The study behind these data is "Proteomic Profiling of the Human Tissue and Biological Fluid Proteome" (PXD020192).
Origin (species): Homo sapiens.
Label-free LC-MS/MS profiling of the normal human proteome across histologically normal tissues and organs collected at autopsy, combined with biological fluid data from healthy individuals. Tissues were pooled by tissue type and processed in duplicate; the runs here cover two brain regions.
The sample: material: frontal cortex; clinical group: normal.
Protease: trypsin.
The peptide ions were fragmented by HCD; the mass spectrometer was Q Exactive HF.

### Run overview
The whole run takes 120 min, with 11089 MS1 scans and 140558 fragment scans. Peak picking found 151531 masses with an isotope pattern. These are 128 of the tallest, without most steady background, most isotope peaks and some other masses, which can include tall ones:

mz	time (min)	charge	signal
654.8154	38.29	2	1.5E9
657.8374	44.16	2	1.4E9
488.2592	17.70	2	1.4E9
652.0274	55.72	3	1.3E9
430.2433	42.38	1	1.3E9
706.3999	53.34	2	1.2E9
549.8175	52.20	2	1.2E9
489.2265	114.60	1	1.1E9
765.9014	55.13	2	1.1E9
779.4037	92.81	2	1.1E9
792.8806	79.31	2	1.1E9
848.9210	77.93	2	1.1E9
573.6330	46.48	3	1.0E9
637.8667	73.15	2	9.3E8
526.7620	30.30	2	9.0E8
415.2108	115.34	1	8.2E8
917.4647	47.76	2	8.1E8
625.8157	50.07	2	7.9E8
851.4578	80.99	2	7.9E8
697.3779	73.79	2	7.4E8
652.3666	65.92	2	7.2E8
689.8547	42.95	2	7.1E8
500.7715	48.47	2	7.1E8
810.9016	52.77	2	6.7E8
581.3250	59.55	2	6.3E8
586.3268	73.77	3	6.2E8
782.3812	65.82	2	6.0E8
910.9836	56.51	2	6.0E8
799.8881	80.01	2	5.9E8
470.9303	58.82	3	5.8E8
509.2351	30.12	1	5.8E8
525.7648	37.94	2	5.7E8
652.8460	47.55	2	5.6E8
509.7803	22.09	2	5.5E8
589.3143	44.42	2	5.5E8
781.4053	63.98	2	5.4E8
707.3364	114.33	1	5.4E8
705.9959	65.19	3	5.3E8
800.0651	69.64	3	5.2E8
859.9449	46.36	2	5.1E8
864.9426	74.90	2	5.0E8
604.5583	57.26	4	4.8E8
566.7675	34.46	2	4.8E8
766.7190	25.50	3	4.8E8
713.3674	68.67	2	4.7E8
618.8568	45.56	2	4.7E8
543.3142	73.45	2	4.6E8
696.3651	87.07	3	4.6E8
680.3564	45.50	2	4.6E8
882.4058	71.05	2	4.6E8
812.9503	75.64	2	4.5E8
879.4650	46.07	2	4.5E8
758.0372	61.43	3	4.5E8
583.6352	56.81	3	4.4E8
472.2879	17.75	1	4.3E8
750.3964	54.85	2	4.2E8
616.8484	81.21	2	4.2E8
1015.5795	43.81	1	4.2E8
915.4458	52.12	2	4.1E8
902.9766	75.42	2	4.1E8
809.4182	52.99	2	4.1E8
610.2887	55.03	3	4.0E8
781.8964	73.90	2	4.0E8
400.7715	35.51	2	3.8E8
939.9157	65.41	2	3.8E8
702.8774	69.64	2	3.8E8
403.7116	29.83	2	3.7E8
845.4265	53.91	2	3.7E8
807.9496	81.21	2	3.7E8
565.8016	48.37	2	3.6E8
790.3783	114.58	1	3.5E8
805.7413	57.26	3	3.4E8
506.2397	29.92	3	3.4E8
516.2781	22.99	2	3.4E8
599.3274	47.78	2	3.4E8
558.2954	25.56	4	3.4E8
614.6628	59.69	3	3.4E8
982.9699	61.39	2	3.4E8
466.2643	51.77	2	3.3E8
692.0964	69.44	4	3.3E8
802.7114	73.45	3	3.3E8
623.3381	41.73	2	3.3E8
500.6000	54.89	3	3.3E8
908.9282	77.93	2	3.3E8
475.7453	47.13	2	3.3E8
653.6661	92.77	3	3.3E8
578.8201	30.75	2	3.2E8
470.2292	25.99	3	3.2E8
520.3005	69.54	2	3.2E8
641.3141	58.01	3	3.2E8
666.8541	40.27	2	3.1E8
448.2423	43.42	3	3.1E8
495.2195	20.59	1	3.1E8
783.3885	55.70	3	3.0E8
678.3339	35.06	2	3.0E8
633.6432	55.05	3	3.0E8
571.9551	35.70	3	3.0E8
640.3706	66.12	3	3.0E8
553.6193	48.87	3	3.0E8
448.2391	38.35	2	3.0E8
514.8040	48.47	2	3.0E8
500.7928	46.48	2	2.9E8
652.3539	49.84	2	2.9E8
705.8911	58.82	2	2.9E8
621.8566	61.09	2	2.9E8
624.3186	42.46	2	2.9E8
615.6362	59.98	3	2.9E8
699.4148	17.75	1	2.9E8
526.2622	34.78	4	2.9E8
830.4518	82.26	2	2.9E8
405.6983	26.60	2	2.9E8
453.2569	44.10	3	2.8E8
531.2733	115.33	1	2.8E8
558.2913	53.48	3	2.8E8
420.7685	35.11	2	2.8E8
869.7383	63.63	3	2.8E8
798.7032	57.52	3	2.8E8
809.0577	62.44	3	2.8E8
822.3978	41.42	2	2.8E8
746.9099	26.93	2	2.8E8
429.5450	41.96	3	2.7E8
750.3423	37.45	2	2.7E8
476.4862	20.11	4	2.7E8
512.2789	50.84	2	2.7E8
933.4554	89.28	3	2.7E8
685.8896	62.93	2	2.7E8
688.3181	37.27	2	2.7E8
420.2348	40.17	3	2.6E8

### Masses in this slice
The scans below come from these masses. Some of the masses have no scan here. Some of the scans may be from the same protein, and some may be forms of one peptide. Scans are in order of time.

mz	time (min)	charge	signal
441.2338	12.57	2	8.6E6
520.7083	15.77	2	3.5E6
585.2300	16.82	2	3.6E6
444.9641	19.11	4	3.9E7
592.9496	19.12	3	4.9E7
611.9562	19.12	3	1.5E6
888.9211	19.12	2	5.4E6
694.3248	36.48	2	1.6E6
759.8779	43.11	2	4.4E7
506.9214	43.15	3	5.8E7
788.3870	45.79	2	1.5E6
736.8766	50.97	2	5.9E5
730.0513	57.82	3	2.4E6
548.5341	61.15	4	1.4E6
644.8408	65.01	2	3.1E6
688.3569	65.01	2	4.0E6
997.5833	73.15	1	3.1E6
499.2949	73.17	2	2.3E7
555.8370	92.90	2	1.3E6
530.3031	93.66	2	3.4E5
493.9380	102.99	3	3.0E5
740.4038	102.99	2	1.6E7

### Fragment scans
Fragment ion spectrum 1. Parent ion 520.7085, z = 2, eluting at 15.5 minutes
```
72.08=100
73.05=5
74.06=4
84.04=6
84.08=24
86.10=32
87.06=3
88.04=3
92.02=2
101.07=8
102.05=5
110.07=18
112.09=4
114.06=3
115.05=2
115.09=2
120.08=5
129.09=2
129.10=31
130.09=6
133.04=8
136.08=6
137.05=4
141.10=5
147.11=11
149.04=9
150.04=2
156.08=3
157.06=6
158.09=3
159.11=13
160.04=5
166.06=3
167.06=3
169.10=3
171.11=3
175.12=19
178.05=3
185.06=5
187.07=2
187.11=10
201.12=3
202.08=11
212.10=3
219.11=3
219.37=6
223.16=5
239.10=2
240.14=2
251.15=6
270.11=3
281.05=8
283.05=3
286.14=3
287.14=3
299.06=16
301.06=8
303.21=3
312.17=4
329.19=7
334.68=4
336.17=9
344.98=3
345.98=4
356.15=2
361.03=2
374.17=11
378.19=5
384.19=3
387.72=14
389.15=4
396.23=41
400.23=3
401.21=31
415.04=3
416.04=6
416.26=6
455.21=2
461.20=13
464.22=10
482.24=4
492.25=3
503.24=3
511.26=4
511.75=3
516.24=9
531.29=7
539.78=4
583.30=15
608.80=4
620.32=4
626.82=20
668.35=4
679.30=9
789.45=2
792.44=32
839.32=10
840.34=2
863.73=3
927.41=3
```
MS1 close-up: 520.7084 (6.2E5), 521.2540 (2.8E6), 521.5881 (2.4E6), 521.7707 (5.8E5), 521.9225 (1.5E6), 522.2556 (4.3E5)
Annotated peaks: 175.12 is y1 +R; 401.21 is y3 +PE; 516.24 is y4 +D; 679.30 is y5 +Y; 202.08 is b2 +SN; 158.09 is y1-NH3; 287.14 is y2-NH3; 185.06 is b2-NH3; 84.04 is E-H2O immonium; 87.06 is N immonium; 88.04 is D immonium; 102.05 is E immonium; 112.09 is R-NH3 immonium; 133.04 is C(cam) immonium; 136.08 is Y immonium
Peptide: SNC[Carbamidomethyl]YDPER
How sure: 80%
From: Clathrin heavy chain 1 (CLTC, Q00610), if the peptide is right

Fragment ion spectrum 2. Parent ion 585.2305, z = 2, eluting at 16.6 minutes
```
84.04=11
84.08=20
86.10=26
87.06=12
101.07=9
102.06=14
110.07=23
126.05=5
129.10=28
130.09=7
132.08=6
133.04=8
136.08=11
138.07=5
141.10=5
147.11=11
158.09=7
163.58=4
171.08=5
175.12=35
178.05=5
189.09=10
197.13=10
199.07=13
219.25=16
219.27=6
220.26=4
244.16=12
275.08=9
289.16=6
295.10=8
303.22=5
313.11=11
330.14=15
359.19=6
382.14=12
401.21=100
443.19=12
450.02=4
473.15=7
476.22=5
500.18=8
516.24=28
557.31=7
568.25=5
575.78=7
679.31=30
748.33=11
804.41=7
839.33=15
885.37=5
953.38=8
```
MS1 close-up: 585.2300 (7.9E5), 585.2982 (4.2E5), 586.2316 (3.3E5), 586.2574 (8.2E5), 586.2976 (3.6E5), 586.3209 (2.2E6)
Annotated peaks: 175.12 is y1 +R; 401.21 is y3 +PE; 516.24 is y4 +D; 679.31 is y5 +Y; 839.33 is y6 +C[Carbamidomethyl]; 953.38 is y7 +N; 158.09 is y1-NH3; 199.07 is b2-H2O; 313.11 is b3-H2O; 473.15 is b4-H2O; 102.06 is a1; 189.09 is a2; 275.08 is internal-NC[Carbamidomethyl]; 84.04 is E-H2O immonium; 87.06 is N immonium; 133.04 is C(cam) immonium; 136.08 is Y immonium
Peptide: ESNC[Carbamidomethyl]YDPER
How sure: 99%
From: Clathrin heavy chain 1 (CLTC, Q00610)

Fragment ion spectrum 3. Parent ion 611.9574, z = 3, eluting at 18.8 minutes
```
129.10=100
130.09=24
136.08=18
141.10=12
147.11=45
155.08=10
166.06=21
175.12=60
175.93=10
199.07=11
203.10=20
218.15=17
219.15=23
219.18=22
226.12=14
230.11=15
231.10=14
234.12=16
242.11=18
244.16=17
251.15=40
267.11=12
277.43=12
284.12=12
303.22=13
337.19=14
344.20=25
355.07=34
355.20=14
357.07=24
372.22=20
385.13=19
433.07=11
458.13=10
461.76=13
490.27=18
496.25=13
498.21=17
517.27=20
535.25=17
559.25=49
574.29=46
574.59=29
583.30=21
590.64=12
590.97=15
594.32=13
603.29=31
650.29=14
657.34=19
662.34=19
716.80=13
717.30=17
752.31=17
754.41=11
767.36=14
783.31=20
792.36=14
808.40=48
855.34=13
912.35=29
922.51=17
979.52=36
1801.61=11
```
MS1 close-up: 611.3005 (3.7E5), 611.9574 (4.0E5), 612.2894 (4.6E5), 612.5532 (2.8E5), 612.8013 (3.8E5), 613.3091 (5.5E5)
Annotated peaks: 147.11 is y1 +K; 218.15 is y2 +A; 754.41 is y7; 922.51 is y9 +PA; 461.76 is y9++; 792.36 is y14++; 251.15 is b2 +IH; 783.31 is b6; 912.35 is b7 +E; 716.80 is b12++; 752.31 is b13++ +A; 129.10 is y1-H2O; 130.09 is y1-NH3; 517.27 is y10-H2O++; 717.30 is b12++ isotope
Peptide: IHEGC[Carbamidomethyl]E[Carbamidomethyl]EPATHNALAK
How sure: 35%
Also possible: IHE[Carbamidomethyl]GC[Carbamidomethyl]EEPATHNALAK (confidence 35%)
From: Clathrin heavy chain 1 (CLTC, Q00610), if the peptide is right

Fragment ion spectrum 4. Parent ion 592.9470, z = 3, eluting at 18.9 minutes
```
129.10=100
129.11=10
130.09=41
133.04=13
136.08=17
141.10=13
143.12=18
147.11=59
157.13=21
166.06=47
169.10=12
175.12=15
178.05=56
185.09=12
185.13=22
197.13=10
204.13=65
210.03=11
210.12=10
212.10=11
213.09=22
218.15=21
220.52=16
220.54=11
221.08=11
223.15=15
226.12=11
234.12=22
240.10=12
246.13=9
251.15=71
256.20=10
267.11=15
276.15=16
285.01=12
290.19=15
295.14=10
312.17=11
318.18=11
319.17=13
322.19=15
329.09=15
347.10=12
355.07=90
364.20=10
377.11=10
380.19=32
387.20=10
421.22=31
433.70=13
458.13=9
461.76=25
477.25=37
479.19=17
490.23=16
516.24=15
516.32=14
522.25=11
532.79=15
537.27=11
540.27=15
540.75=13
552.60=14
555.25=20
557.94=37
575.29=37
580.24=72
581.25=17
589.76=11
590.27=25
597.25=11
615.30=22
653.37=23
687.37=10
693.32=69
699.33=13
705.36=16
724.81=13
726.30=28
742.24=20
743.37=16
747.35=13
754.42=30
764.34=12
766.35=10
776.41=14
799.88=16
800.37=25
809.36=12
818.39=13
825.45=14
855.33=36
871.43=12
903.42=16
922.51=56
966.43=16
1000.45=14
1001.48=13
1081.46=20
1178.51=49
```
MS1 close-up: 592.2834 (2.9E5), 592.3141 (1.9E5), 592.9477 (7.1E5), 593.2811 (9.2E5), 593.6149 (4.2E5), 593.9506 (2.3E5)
Annotated peaks: 147.11 is y1 +K; 218.15 is y2 +A; 516.32 is y5 +NAL; 653.37 is y6 +H; 754.42 is y7 +T; 825.45 is y8 +A; 922.51 is y9 +P; 461.76 is y9++; 699.33 is y13++; 555.25 is y15+++ +HE; 251.15 is b2 +IH; 380.19 is b3 +E; 597.25 is b5 +GC[Carbamidomethyl]; 726.30 is b6 +E; 855.33 is b7 +E; 129.10 is y1-H2O; 130.09 is y1-NH3; 223.15 is a2; 329.09 is internal-EGC[Carbamidomethyl]-H2O; 347.10 is internal-EGC[Carbamidomethyl]; 133.04 is C(cam) immonium
Peptide: IHEGC[Carbamidomethyl]EEPATHNALAK
How sure: 99%
From: Clathrin heavy chain 1 (CLTC, Q00610)

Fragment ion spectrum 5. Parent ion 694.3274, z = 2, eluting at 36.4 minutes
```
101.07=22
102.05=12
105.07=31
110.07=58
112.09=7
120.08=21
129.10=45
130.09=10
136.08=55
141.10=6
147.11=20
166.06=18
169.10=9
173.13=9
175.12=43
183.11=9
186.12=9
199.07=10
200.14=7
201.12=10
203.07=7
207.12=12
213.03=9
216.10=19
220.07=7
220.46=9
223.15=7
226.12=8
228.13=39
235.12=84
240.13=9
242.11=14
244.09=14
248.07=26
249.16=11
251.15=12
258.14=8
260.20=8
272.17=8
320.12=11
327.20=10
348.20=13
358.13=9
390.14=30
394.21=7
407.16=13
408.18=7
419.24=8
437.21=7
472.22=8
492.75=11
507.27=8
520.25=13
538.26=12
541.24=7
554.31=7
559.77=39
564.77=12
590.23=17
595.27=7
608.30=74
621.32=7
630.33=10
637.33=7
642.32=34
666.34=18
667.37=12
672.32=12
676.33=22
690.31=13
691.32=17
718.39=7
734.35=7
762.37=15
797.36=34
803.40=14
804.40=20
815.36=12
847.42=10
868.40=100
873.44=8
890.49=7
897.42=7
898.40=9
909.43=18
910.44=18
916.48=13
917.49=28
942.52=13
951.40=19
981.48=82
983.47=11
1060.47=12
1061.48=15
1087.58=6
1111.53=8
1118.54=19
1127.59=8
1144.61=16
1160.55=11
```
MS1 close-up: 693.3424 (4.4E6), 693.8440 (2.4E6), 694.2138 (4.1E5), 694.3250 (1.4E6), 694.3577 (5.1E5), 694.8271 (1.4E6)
Annotated peaks: 175.12 is y1 +R; 538.26 is y4 +AYE; 637.33 is y5 +V; 797.36 is y6 +C[Carbamidomethyl]; 868.40 is y7 +A; 981.48 is y8 +L; 1118.54 is y9 +H; 559.77 is y9++; 608.30 is y10++ +P; 407.16 is b3 +[Carbamidomethyl]-DPH; 520.25 is b4 +L; 242.11 is a2; 348.20 is internal-PHL; 419.24 is internal-PHLA; 102.05 is E immonium; 110.07 is H immonium; 112.09 is R-NH3 immonium; 136.08 is Y immonium
Peptide: [Carbamidomethyl]-DPHLAC[Carbamidomethyl]VAYER
How sure: 80%
Also possible: D[Carbamidomethyl]PHLAC[Carbamidomethyl]VAYER (confidence 10%)
From: Clathrin heavy chain 1 (CLTC, Q00610) (or a close relative)

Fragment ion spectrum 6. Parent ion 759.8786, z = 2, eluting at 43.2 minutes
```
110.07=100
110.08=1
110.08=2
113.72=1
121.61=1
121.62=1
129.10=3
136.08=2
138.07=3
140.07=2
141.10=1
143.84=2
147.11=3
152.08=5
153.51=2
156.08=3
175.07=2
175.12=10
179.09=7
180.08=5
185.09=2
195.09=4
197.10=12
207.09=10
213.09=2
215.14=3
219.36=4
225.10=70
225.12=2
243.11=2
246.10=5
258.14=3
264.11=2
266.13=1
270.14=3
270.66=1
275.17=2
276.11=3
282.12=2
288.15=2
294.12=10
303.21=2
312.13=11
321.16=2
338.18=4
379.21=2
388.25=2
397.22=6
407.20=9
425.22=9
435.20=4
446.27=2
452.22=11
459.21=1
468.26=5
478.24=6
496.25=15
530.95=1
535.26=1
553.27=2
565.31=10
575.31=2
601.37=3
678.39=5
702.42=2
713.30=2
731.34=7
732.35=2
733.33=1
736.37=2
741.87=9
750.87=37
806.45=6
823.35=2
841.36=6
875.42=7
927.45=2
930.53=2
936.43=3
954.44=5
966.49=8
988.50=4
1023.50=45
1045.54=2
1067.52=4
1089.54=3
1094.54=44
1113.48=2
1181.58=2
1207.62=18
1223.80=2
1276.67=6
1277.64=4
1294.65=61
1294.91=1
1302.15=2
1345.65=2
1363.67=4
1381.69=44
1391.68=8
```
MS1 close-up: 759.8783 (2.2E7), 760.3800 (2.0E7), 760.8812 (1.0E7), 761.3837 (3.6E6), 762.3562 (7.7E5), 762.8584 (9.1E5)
Annotated peaks: 175.12 is y1 +R; 338.18 is y2 +Y; 452.22 is y3 +N; 565.31 is y4 +I; 678.39 is y5 +I; 806.45 is y6 +Q; 1023.50 is y8 +GC[Carbamidomethyl]; 1094.54 is y9 +A; 1207.62 is y10 +L; 1294.65 is y11 +S; 1381.69 is y12 +S; 225.10 is b2 +HS; 312.13 is b3 +S; 425.22 is b4 +L; 496.25 is b5 +A; 553.27 is b6 +G; 713.30 is b7 +C[Carbamidomethyl]; 841.36 is b8 +Q; 954.44 is b9 +I; 1067.52 is b10 +I; 321.16 is y2-NH3; 435.20 is y3-NH3; 1277.64 is y11-NH3; 1363.67 is y12-H2O; 207.09 is b2-H2O; 294.12 is b3-H2O; 407.20 is b4-H2O; 478.24 is b5-H2O; 535.26 is b6-H2O; 823.35 is b8-H2O; 936.43 is b9-H2O; 197.10 is a2; 397.22 is a4; 468.26 is a5; 750.87 is prec-H2O++; 175.07 is internal-SS; 270.14 is internal-SSL-H2O; 288.15 is internal-SSL; 110.07 is H immonium; 136.08 is Y immonium
Peptide: HSSLAGC[Carbamidomethyl]QIINYR
How sure: 99%
From: Clathrin heavy chain 1 (CLTC, Q00610)

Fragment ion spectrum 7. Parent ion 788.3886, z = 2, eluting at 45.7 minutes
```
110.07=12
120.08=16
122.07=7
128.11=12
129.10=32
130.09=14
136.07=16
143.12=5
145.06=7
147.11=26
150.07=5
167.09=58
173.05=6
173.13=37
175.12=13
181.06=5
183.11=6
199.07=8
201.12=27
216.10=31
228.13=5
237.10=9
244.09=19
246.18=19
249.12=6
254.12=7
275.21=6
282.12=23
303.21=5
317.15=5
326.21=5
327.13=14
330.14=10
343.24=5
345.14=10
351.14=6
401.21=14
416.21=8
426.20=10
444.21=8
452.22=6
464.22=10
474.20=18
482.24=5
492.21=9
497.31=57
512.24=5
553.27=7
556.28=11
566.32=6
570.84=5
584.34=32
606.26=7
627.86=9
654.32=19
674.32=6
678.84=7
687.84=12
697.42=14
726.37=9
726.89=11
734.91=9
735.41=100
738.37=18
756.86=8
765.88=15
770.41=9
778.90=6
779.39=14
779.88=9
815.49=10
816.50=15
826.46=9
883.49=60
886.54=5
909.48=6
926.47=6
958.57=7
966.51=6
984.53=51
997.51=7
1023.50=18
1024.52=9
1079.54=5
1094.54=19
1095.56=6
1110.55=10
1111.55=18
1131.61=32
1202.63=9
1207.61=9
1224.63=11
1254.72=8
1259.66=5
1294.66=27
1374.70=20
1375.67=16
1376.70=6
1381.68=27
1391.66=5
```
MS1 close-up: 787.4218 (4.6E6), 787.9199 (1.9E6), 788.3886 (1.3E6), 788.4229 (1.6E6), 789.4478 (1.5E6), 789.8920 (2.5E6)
Annotated peaks: 175.12 is y1 +R; 452.22 is y3 +NY; 1023.50 is y8; 1094.54 is y9 +A; 1207.61 is y10 +L; 1294.66 is y11 +S; 1381.68 is y12 +S; 282.12 is b2 +H[Carbamidomethyl]S; 482.24 is b4 +SL; 553.27 is b5 +A; 351.14 is b3-H2O; 464.22 is b4-H2O; 167.09 is a1; 254.12 is a2; 779.39 is prec-H2O++; 779.88 is prec-NH3++; 110.07 is H immonium; 136.07 is Y immonium
Peptide: H[Carbamidomethyl]SSLAGC[Carbamidomethyl]QIINYR
How sure: 45%
Also possible: [Carbamidomethyl]-HSSLAGC[Carbamidomethyl]QIINYR (confidence 30%)
From: Clathrin heavy chain 1 (CLTC, Q00610), if the peptide is right

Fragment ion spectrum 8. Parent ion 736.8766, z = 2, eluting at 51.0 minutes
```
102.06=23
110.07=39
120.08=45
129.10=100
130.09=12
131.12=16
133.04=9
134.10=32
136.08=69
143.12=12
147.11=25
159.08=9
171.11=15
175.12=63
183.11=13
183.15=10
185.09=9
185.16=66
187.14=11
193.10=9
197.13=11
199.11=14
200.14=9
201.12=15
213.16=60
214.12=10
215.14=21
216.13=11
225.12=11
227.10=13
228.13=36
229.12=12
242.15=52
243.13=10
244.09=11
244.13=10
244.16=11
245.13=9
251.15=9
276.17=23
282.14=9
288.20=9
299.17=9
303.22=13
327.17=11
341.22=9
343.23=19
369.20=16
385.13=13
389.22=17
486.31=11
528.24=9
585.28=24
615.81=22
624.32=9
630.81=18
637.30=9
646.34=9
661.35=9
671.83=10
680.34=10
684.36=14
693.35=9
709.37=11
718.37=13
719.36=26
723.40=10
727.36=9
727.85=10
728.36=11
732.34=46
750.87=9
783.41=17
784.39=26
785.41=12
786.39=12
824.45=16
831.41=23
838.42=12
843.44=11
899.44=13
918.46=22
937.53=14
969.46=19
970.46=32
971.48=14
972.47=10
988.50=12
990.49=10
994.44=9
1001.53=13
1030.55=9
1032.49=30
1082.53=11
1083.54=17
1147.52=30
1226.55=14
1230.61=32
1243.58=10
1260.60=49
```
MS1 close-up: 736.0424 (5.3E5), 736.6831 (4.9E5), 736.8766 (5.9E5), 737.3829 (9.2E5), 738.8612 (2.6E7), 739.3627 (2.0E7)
Annotated peaks: 175.12 is y1 +R; 369.20 is y2 +H[Carbamidomethyl]; 585.28 is y4 +SE; 732.34 is y5 +F; 831.41 is y6 +V; 918.46 is y7 +S; 1032.49 is y8 +N; 1147.52 is y9 +D; 1260.60 is y10 +L; 630.81 is y10++; 680.34 is y11++ +V; 213.16 is b2 +IV; 1243.58 is y10-NH3; 671.83 is y11-NH3++; 723.40 is b7-H2O; 185.16 is a2; 728.36 is prec-NH3++; 102.06 is E immonium; 110.07 is H immonium; 120.08 is F immonium
Peptide: IVLDNSVFSEH[Carbamidomethyl]R
How sure: 75%
From: Clathrin heavy chain 1 (CLTC, Q00610) (or a close relative), if the peptide is right

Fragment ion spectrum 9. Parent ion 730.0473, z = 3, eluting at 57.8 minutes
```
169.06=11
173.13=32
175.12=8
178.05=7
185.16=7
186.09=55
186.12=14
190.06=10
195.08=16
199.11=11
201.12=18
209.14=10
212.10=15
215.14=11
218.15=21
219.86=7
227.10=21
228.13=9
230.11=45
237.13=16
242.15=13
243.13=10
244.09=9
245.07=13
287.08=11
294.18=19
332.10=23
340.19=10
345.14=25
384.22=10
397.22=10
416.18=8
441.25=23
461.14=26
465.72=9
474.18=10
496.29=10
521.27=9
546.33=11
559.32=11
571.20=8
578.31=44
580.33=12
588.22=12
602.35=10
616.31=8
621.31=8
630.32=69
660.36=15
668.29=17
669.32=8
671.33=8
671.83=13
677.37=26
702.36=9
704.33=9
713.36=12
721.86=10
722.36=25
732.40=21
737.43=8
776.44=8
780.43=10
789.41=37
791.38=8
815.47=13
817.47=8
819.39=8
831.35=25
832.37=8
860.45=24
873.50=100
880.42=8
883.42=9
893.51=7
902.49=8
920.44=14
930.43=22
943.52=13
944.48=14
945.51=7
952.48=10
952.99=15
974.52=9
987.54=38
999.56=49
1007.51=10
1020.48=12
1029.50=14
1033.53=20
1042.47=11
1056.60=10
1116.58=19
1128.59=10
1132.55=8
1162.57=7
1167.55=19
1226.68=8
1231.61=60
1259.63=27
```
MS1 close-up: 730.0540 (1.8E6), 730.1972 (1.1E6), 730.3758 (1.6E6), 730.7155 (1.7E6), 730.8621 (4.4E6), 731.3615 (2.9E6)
Annotated peaks: 559.32 is y5; 660.36 is y6 +T; 789.41 is y7 +E; 860.45 is y8 +A; 1007.51 is y9 +F; 1167.55 is y10 +C[Carbamidomethyl]; 952.48 is y16++; 186.09 is b2 +AN; 780.43 is b7; 893.51 is b8 +I; 169.06 is b2-NH3; 952.99 is y16++ isotope
Peptide: ANVPNK[Carbamidomethyl]VIQC[Carbamidomethyl]FAETGQVQK
How sure: 35%
From: Clathrin heavy chain 1 (CLTC, Q00610), if the peptide is right

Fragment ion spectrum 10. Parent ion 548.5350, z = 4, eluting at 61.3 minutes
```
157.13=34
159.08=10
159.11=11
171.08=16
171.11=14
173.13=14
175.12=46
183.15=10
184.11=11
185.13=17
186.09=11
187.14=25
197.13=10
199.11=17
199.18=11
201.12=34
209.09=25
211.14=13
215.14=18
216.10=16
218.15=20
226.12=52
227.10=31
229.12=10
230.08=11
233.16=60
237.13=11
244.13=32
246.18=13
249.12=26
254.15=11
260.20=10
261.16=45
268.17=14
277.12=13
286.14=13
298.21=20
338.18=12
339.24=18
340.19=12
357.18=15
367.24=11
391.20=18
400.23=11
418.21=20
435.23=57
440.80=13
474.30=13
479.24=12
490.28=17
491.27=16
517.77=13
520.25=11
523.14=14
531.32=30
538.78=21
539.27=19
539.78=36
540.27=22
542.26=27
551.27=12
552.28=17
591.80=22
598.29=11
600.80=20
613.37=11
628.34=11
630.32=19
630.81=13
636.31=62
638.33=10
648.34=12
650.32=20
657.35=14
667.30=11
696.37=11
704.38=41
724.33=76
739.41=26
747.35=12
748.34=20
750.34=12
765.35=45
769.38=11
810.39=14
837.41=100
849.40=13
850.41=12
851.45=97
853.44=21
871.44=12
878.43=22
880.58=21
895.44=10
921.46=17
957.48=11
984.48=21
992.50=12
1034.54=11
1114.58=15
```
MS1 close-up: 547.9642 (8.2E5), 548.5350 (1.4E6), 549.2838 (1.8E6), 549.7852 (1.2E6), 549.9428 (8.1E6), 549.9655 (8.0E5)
Annotated peaks: 175.12 is y1 +R; 338.18 is y2 +Y; 435.23 is y3 +P; 636.31 is y5 +SN; 765.35 is y6 +E; 878.43 is y7 +L; 400.23 is b3 +RKD; 739.41 is b6 +PEL; 957.48 is b7 +W[Dioxidation]; 479.24 is b7++; 551.27 is b9++ +GS; 600.80 is b10++ +V; 657.35 is b11++ +L; 418.21 is y3-NH3; 747.35 is y6-H2O; 542.26 is b9-H2O++; 591.80 is b10-H2O++; 648.34 is b11-H2O++; 226.12 is internal-GSV-H2O; 244.13 is internal-GSV
Peptide: RKDPELW[Dioxidation]GSVLLESNPYR
How sure: 90%
From: Clathrin heavy chain 1 (CLTC, Q00610)

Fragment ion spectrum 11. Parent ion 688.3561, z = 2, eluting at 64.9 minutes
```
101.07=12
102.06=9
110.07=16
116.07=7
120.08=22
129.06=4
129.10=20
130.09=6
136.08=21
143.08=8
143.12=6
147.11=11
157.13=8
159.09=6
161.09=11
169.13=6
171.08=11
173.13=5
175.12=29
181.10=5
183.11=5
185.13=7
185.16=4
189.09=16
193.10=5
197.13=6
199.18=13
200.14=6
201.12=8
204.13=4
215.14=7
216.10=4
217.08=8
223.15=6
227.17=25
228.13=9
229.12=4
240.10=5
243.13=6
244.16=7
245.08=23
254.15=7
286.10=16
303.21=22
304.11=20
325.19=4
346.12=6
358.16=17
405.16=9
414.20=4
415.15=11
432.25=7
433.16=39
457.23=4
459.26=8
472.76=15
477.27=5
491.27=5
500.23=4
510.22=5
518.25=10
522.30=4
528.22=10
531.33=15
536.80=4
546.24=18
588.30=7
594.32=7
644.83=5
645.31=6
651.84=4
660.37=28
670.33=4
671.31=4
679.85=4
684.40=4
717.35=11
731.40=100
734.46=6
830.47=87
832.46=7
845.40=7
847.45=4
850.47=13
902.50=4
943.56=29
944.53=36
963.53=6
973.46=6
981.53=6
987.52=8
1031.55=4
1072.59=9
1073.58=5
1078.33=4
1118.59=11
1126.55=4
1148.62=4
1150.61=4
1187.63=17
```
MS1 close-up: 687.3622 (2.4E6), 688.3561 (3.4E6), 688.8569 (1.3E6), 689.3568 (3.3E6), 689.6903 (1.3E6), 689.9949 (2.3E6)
Annotated peaks: 175.12 is y1 +R; 303.21 is y2 +K; 432.25 is y3 +E; 531.33 is y4 +V; 660.37 is y5 +E; 731.40 is y6 +A; 830.47 is y7 +V; 943.56 is y8 +L; 1072.59 is y9 +E; 536.80 is y9++; 1187.63 is y10 +D; 594.32 is y10++; 644.83 is y11++ +T; 189.09 is b2 +ST; 304.11 is b3 +D; 433.16 is b4 +E; 546.24 is b5 +L; 645.31 is b6 +V; 171.08 is b2-H2O; 286.10 is b3-H2O; 415.15 is b4-H2O; 528.22 is b5-H2O; 161.09 is a2; 405.16 is a4; 518.25 is a5; 679.85 is prec-NH3++; 201.12 is internal-EV-CO; 215.14 is internal-EL-CO; 217.08 is internal-TD; 229.12 is internal-EV; 243.13 is internal-EL; 245.08 is internal-DE; 346.12 is internal-TDE; 358.16 is internal-DEL; 457.23 is internal-DELV; 102.06 is E immonium
Peptide: STDELVAEVEKR
How sure: 99%
From: Clathrin heavy chain 1 (CLTC, Q00610) (or a close relative)

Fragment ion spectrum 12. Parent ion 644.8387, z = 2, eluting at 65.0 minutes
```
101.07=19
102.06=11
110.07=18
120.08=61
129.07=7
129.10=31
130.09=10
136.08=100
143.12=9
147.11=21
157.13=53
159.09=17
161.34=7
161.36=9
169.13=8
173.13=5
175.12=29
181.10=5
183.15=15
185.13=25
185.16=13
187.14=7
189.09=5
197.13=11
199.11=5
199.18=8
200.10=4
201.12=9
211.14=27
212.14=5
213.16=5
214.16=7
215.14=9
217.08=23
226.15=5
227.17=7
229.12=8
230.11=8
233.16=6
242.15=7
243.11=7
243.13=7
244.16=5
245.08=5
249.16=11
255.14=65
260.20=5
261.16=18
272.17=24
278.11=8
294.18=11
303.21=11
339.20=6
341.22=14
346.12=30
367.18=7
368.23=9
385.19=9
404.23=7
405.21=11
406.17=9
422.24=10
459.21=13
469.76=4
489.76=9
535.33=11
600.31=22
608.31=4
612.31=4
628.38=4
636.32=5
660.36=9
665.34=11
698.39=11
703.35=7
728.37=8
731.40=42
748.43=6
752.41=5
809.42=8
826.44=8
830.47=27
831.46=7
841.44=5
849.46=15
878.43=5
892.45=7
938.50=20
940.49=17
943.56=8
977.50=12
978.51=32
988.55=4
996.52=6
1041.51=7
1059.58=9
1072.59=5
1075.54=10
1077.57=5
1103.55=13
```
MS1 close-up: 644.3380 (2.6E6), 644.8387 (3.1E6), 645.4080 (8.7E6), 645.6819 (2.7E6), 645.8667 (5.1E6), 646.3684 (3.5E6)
Relative to scan 11, this peptide measures about 87.03 Da lighter. Recurring here: scan 11's y1, y2, y6, y7, y8 and y9. Moved by the same mass: scan 11's b3 to 217.08 (b2 here), b4 to 346.12 (b3 here), b5 to 459.21 (b4 here).
Annotated peaks: 175.12 is y1 +R; 303.21 is y2 +K; 731.40 is y6; 830.47 is y7 +V; 943.56 is y8 +L; 1072.59 is y9 +E; 217.08 is b2 +TD; 346.12 is b3 +E; 459.21 is b4 +L; 189.09 is a2; 102.06 is E immonium
Peptide: TDELVAEVEKR
How sure: 95%
From: Clathrin heavy chain 1 (CLTC, Q00610) (or a close relative)
Probably co-isolated: ALYNQYLQFK (2+, m/z 644.34): 147.11 is y1; 185.13 is b2; 294.18 is y2; 422.24 is y3; 535.33 is y4; 698.39 is y5; 826.44 is y6; 940.49 is y7; 1103.55 is y8

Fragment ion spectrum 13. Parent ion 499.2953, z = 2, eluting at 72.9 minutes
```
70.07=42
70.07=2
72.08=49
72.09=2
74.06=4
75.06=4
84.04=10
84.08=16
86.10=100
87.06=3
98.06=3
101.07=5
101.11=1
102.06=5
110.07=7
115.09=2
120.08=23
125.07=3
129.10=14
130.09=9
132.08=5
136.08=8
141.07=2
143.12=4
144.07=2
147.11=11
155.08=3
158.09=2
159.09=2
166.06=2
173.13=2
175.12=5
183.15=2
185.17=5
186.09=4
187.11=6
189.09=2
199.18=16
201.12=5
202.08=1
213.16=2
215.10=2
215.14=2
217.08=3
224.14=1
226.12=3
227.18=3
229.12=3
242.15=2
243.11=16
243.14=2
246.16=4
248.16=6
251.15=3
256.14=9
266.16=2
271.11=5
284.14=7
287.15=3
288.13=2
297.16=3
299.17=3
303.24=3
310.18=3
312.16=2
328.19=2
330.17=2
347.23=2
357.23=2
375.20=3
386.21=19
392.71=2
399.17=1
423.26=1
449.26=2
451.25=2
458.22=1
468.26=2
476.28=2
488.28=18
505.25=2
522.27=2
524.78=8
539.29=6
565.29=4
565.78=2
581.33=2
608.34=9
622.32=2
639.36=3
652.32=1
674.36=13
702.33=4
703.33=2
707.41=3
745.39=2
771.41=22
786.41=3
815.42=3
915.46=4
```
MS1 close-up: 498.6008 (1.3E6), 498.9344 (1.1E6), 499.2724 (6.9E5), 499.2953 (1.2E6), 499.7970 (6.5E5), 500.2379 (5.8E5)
Annotated peaks: 175.12 is y1 +R; 246.16 is y2 +A; 375.20 is y3 +E; 488.28 is y4 +L; 674.36 is y5 +W; 771.41 is y6 +P; 386.21 is y6++; 227.18 is b2 +LL; 158.09 is y1-NH3; 199.18 is a2; 70.07 is P immonium; 84.04 is E-H2O immonium; 86.10 is L/I immonium; 102.06 is E immonium; 159.09 is W immonium
Peptide: LLPWLEAR
How sure: 99%
From: Clathrin heavy chain 1 (CLTC, Q00610)

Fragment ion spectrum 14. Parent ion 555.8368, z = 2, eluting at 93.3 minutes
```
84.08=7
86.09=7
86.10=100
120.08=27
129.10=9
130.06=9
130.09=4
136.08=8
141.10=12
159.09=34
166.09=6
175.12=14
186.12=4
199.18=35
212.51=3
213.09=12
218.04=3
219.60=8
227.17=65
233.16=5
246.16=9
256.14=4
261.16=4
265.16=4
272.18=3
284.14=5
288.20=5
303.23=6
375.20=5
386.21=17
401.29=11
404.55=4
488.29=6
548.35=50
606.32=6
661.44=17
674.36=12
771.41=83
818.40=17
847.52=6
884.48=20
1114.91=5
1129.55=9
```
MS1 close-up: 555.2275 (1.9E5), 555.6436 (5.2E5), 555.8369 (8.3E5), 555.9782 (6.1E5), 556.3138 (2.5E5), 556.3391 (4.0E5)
Compared with scan 13, the neutral mass is about 113.08 Da heavier. Recurring here: scan 13's b2, y1, y2, y3, y4, y5, y6 and y6++.
Annotated peaks: 175.12 is y1 +R; 246.16 is y2 +A; 375.20 is y3 +E; 488.29 is y4 +L; 674.36 is y5 +W; 771.41 is y6 +P; 386.21 is y6++; 884.48 is y7 +L; 227.17 is b2 +LL; 199.18 is a2; 256.14 is internal-PW-CO; 284.14 is internal-PW; 86.10 is L/I immonium; 159.09 is W immonium
Peptide: LLLPWLEAR
How sure: 99%
From: Clathrin heavy chain 1 (CLTC, Q00610)

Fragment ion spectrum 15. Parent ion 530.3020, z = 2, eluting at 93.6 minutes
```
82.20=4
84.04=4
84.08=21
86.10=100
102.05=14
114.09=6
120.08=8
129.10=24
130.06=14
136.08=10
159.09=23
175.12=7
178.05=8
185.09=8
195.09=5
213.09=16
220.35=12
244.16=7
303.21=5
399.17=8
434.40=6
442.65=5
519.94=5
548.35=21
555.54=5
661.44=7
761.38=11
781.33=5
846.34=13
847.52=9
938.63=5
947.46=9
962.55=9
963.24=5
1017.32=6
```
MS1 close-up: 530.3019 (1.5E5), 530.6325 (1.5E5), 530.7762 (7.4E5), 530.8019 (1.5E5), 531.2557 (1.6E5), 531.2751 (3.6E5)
Annotated peaks: 175.12 is y1 +R; 548.35 is y4 +FLL; 661.44 is y5 +I; 847.52 is y6 +W; 962.55 is y7 +D; 213.09 is b2 +PD; 399.17 is b3 +W; 185.09 is a2; 86.10 is L/I immonium; 120.08 is F immonium; 159.09 is W immonium
Peptide: PDWIFLLR
How sure: 99%
From: Clathrin heavy chain 1 (CLTC, Q00610) (or a close relative)

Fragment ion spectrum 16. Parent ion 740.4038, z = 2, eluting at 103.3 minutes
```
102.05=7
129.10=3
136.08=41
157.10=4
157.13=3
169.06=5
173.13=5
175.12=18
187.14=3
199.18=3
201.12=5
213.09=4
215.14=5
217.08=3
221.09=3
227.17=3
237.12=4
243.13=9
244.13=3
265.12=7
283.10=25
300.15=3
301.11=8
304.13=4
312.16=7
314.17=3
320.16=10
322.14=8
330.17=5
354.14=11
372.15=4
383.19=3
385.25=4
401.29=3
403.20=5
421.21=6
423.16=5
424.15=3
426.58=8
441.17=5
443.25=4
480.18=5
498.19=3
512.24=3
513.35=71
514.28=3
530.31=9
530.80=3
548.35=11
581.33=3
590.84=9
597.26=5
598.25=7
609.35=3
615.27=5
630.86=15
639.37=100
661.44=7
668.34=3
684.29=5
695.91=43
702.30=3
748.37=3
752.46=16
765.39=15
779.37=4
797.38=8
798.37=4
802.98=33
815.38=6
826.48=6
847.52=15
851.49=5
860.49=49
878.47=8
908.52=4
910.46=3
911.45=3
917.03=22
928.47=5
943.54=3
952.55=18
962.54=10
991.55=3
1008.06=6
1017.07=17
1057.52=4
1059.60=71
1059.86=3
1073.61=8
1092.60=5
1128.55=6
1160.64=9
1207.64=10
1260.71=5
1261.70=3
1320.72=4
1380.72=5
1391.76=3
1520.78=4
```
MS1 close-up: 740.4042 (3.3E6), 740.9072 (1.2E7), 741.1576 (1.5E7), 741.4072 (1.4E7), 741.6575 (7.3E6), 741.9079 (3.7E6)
Against scan 15, this peptide measures about 420.20 Da heavier. Recurring here: scan 15's y1, y4, y5, y6 and y7.
Annotated peaks: 175.12 is y1 +R; 401.29 is y3 +LL; 548.35 is y4 +F; 661.44 is y5 +I; 847.52 is y6 +W; 962.54 is y7 +D; 1059.60 is y8 +P; 530.31 is y8++; 1160.64 is y9 +T; 1380.72 is y11 +GY; 157.10 is b2 +VG; 320.16 is b3 +Y; 421.21 is b4 +T; 403.20 is b4-H2O; 615.27 is b6-H2O; 129.10 is a2; 304.13 is internal-GYT-H2O; 322.14 is internal-GYT; 136.08 is Y immonium
Peptide: VGYTPDWIFLLR
How sure: 99%
From: Clathrin heavy chain 1 (CLTC, Q00610) (or a close relative)
Probably co-isolated: EGNASGVSLLEALDTILPPTRPTDKPLR (4+, m/z 740.91): 301.11 is b3; 372.15 is b4; 385.25 is y3; 513.35 is y4; 702.30 is b8; 815.38 is b9; 826.48 is y7; 928.47 is b10; 1057.52 is b11; 1128.55 is b12

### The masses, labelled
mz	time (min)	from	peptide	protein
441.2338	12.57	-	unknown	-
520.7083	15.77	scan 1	SNC[Carbamidomethyl]YDPER (uncertain)	CLTC, if the peptide is right
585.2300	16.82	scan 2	ESNC[Carbamidomethyl]YDPER	CLTC
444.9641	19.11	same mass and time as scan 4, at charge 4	IHEGC[Carbamidomethyl]EEPATHNALAK	CLTC
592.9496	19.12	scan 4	IHEGC[Carbamidomethyl]EEPATHNALAK	CLTC
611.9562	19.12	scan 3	IHEGC[Carbamidomethyl]E[Carbamidomethyl]EPATHNALAK (only a guess)	CLTC, if the peptide is right
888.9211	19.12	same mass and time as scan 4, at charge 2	IHEGC[Carbamidomethyl]EEPATHNALAK	CLTC
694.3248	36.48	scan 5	[Carbamidomethyl]-DPHLAC[Carbamidomethyl]VAYER (site uncertain)	CLTC (or a close relative)
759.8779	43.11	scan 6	HSSLAGC[Carbamidomethyl]QIINYR	CLTC
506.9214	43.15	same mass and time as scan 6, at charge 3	HSSLAGC[Carbamidomethyl]QIINYR	CLTC
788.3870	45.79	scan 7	H[Carbamidomethyl]SSLAGC[Carbamidomethyl]QIINYR (only a guess)	CLTC, if the peptide is right
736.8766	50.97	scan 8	IVLDNSVFSEH[Carbamidomethyl]R (uncertain)	CLTC (or a close relative), if the peptide is right
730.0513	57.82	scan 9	ANVPNK[Carbamidomethyl]VIQC[Carbamidomethyl]FAETGQVQK (only a guess)	CLTC, if the peptide is right
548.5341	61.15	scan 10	RKDPELW[Dioxidation]GSVLLESNPYR	CLTC
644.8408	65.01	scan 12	TDELVAEVEKR	CLTC (or a close relative)
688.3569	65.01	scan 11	STDELVAEVEKR	CLTC (or a close relative)
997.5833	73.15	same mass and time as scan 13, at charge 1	LLPWLEAR	CLTC
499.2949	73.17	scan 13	LLPWLEAR	CLTC
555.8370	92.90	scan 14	LLLPWLEAR	CLTC
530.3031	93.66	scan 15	PDWIFLLR	CLTC (or a close relative)
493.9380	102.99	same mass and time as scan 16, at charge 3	VGYTPDWIFLLR	CLTC (or a close relative)
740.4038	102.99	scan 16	VGYTPDWIFLLR	CLTC (or a close relative)

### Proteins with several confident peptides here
- Scans 2, 4, 5, 6, 10, 11, 12, 13, 14, 15 and 16: 11 peptides of Clathrin heavy chain 1 (CLTC, Q00610). These scans cover residues 145-157, 508-519, 750-758, 841-852, 857-881, 913-923 and 950-967 of its 1675 residues. 5 of the peptides could also come from a close relative. Scans 1, 3, 7, 8 and 9 may belong here too.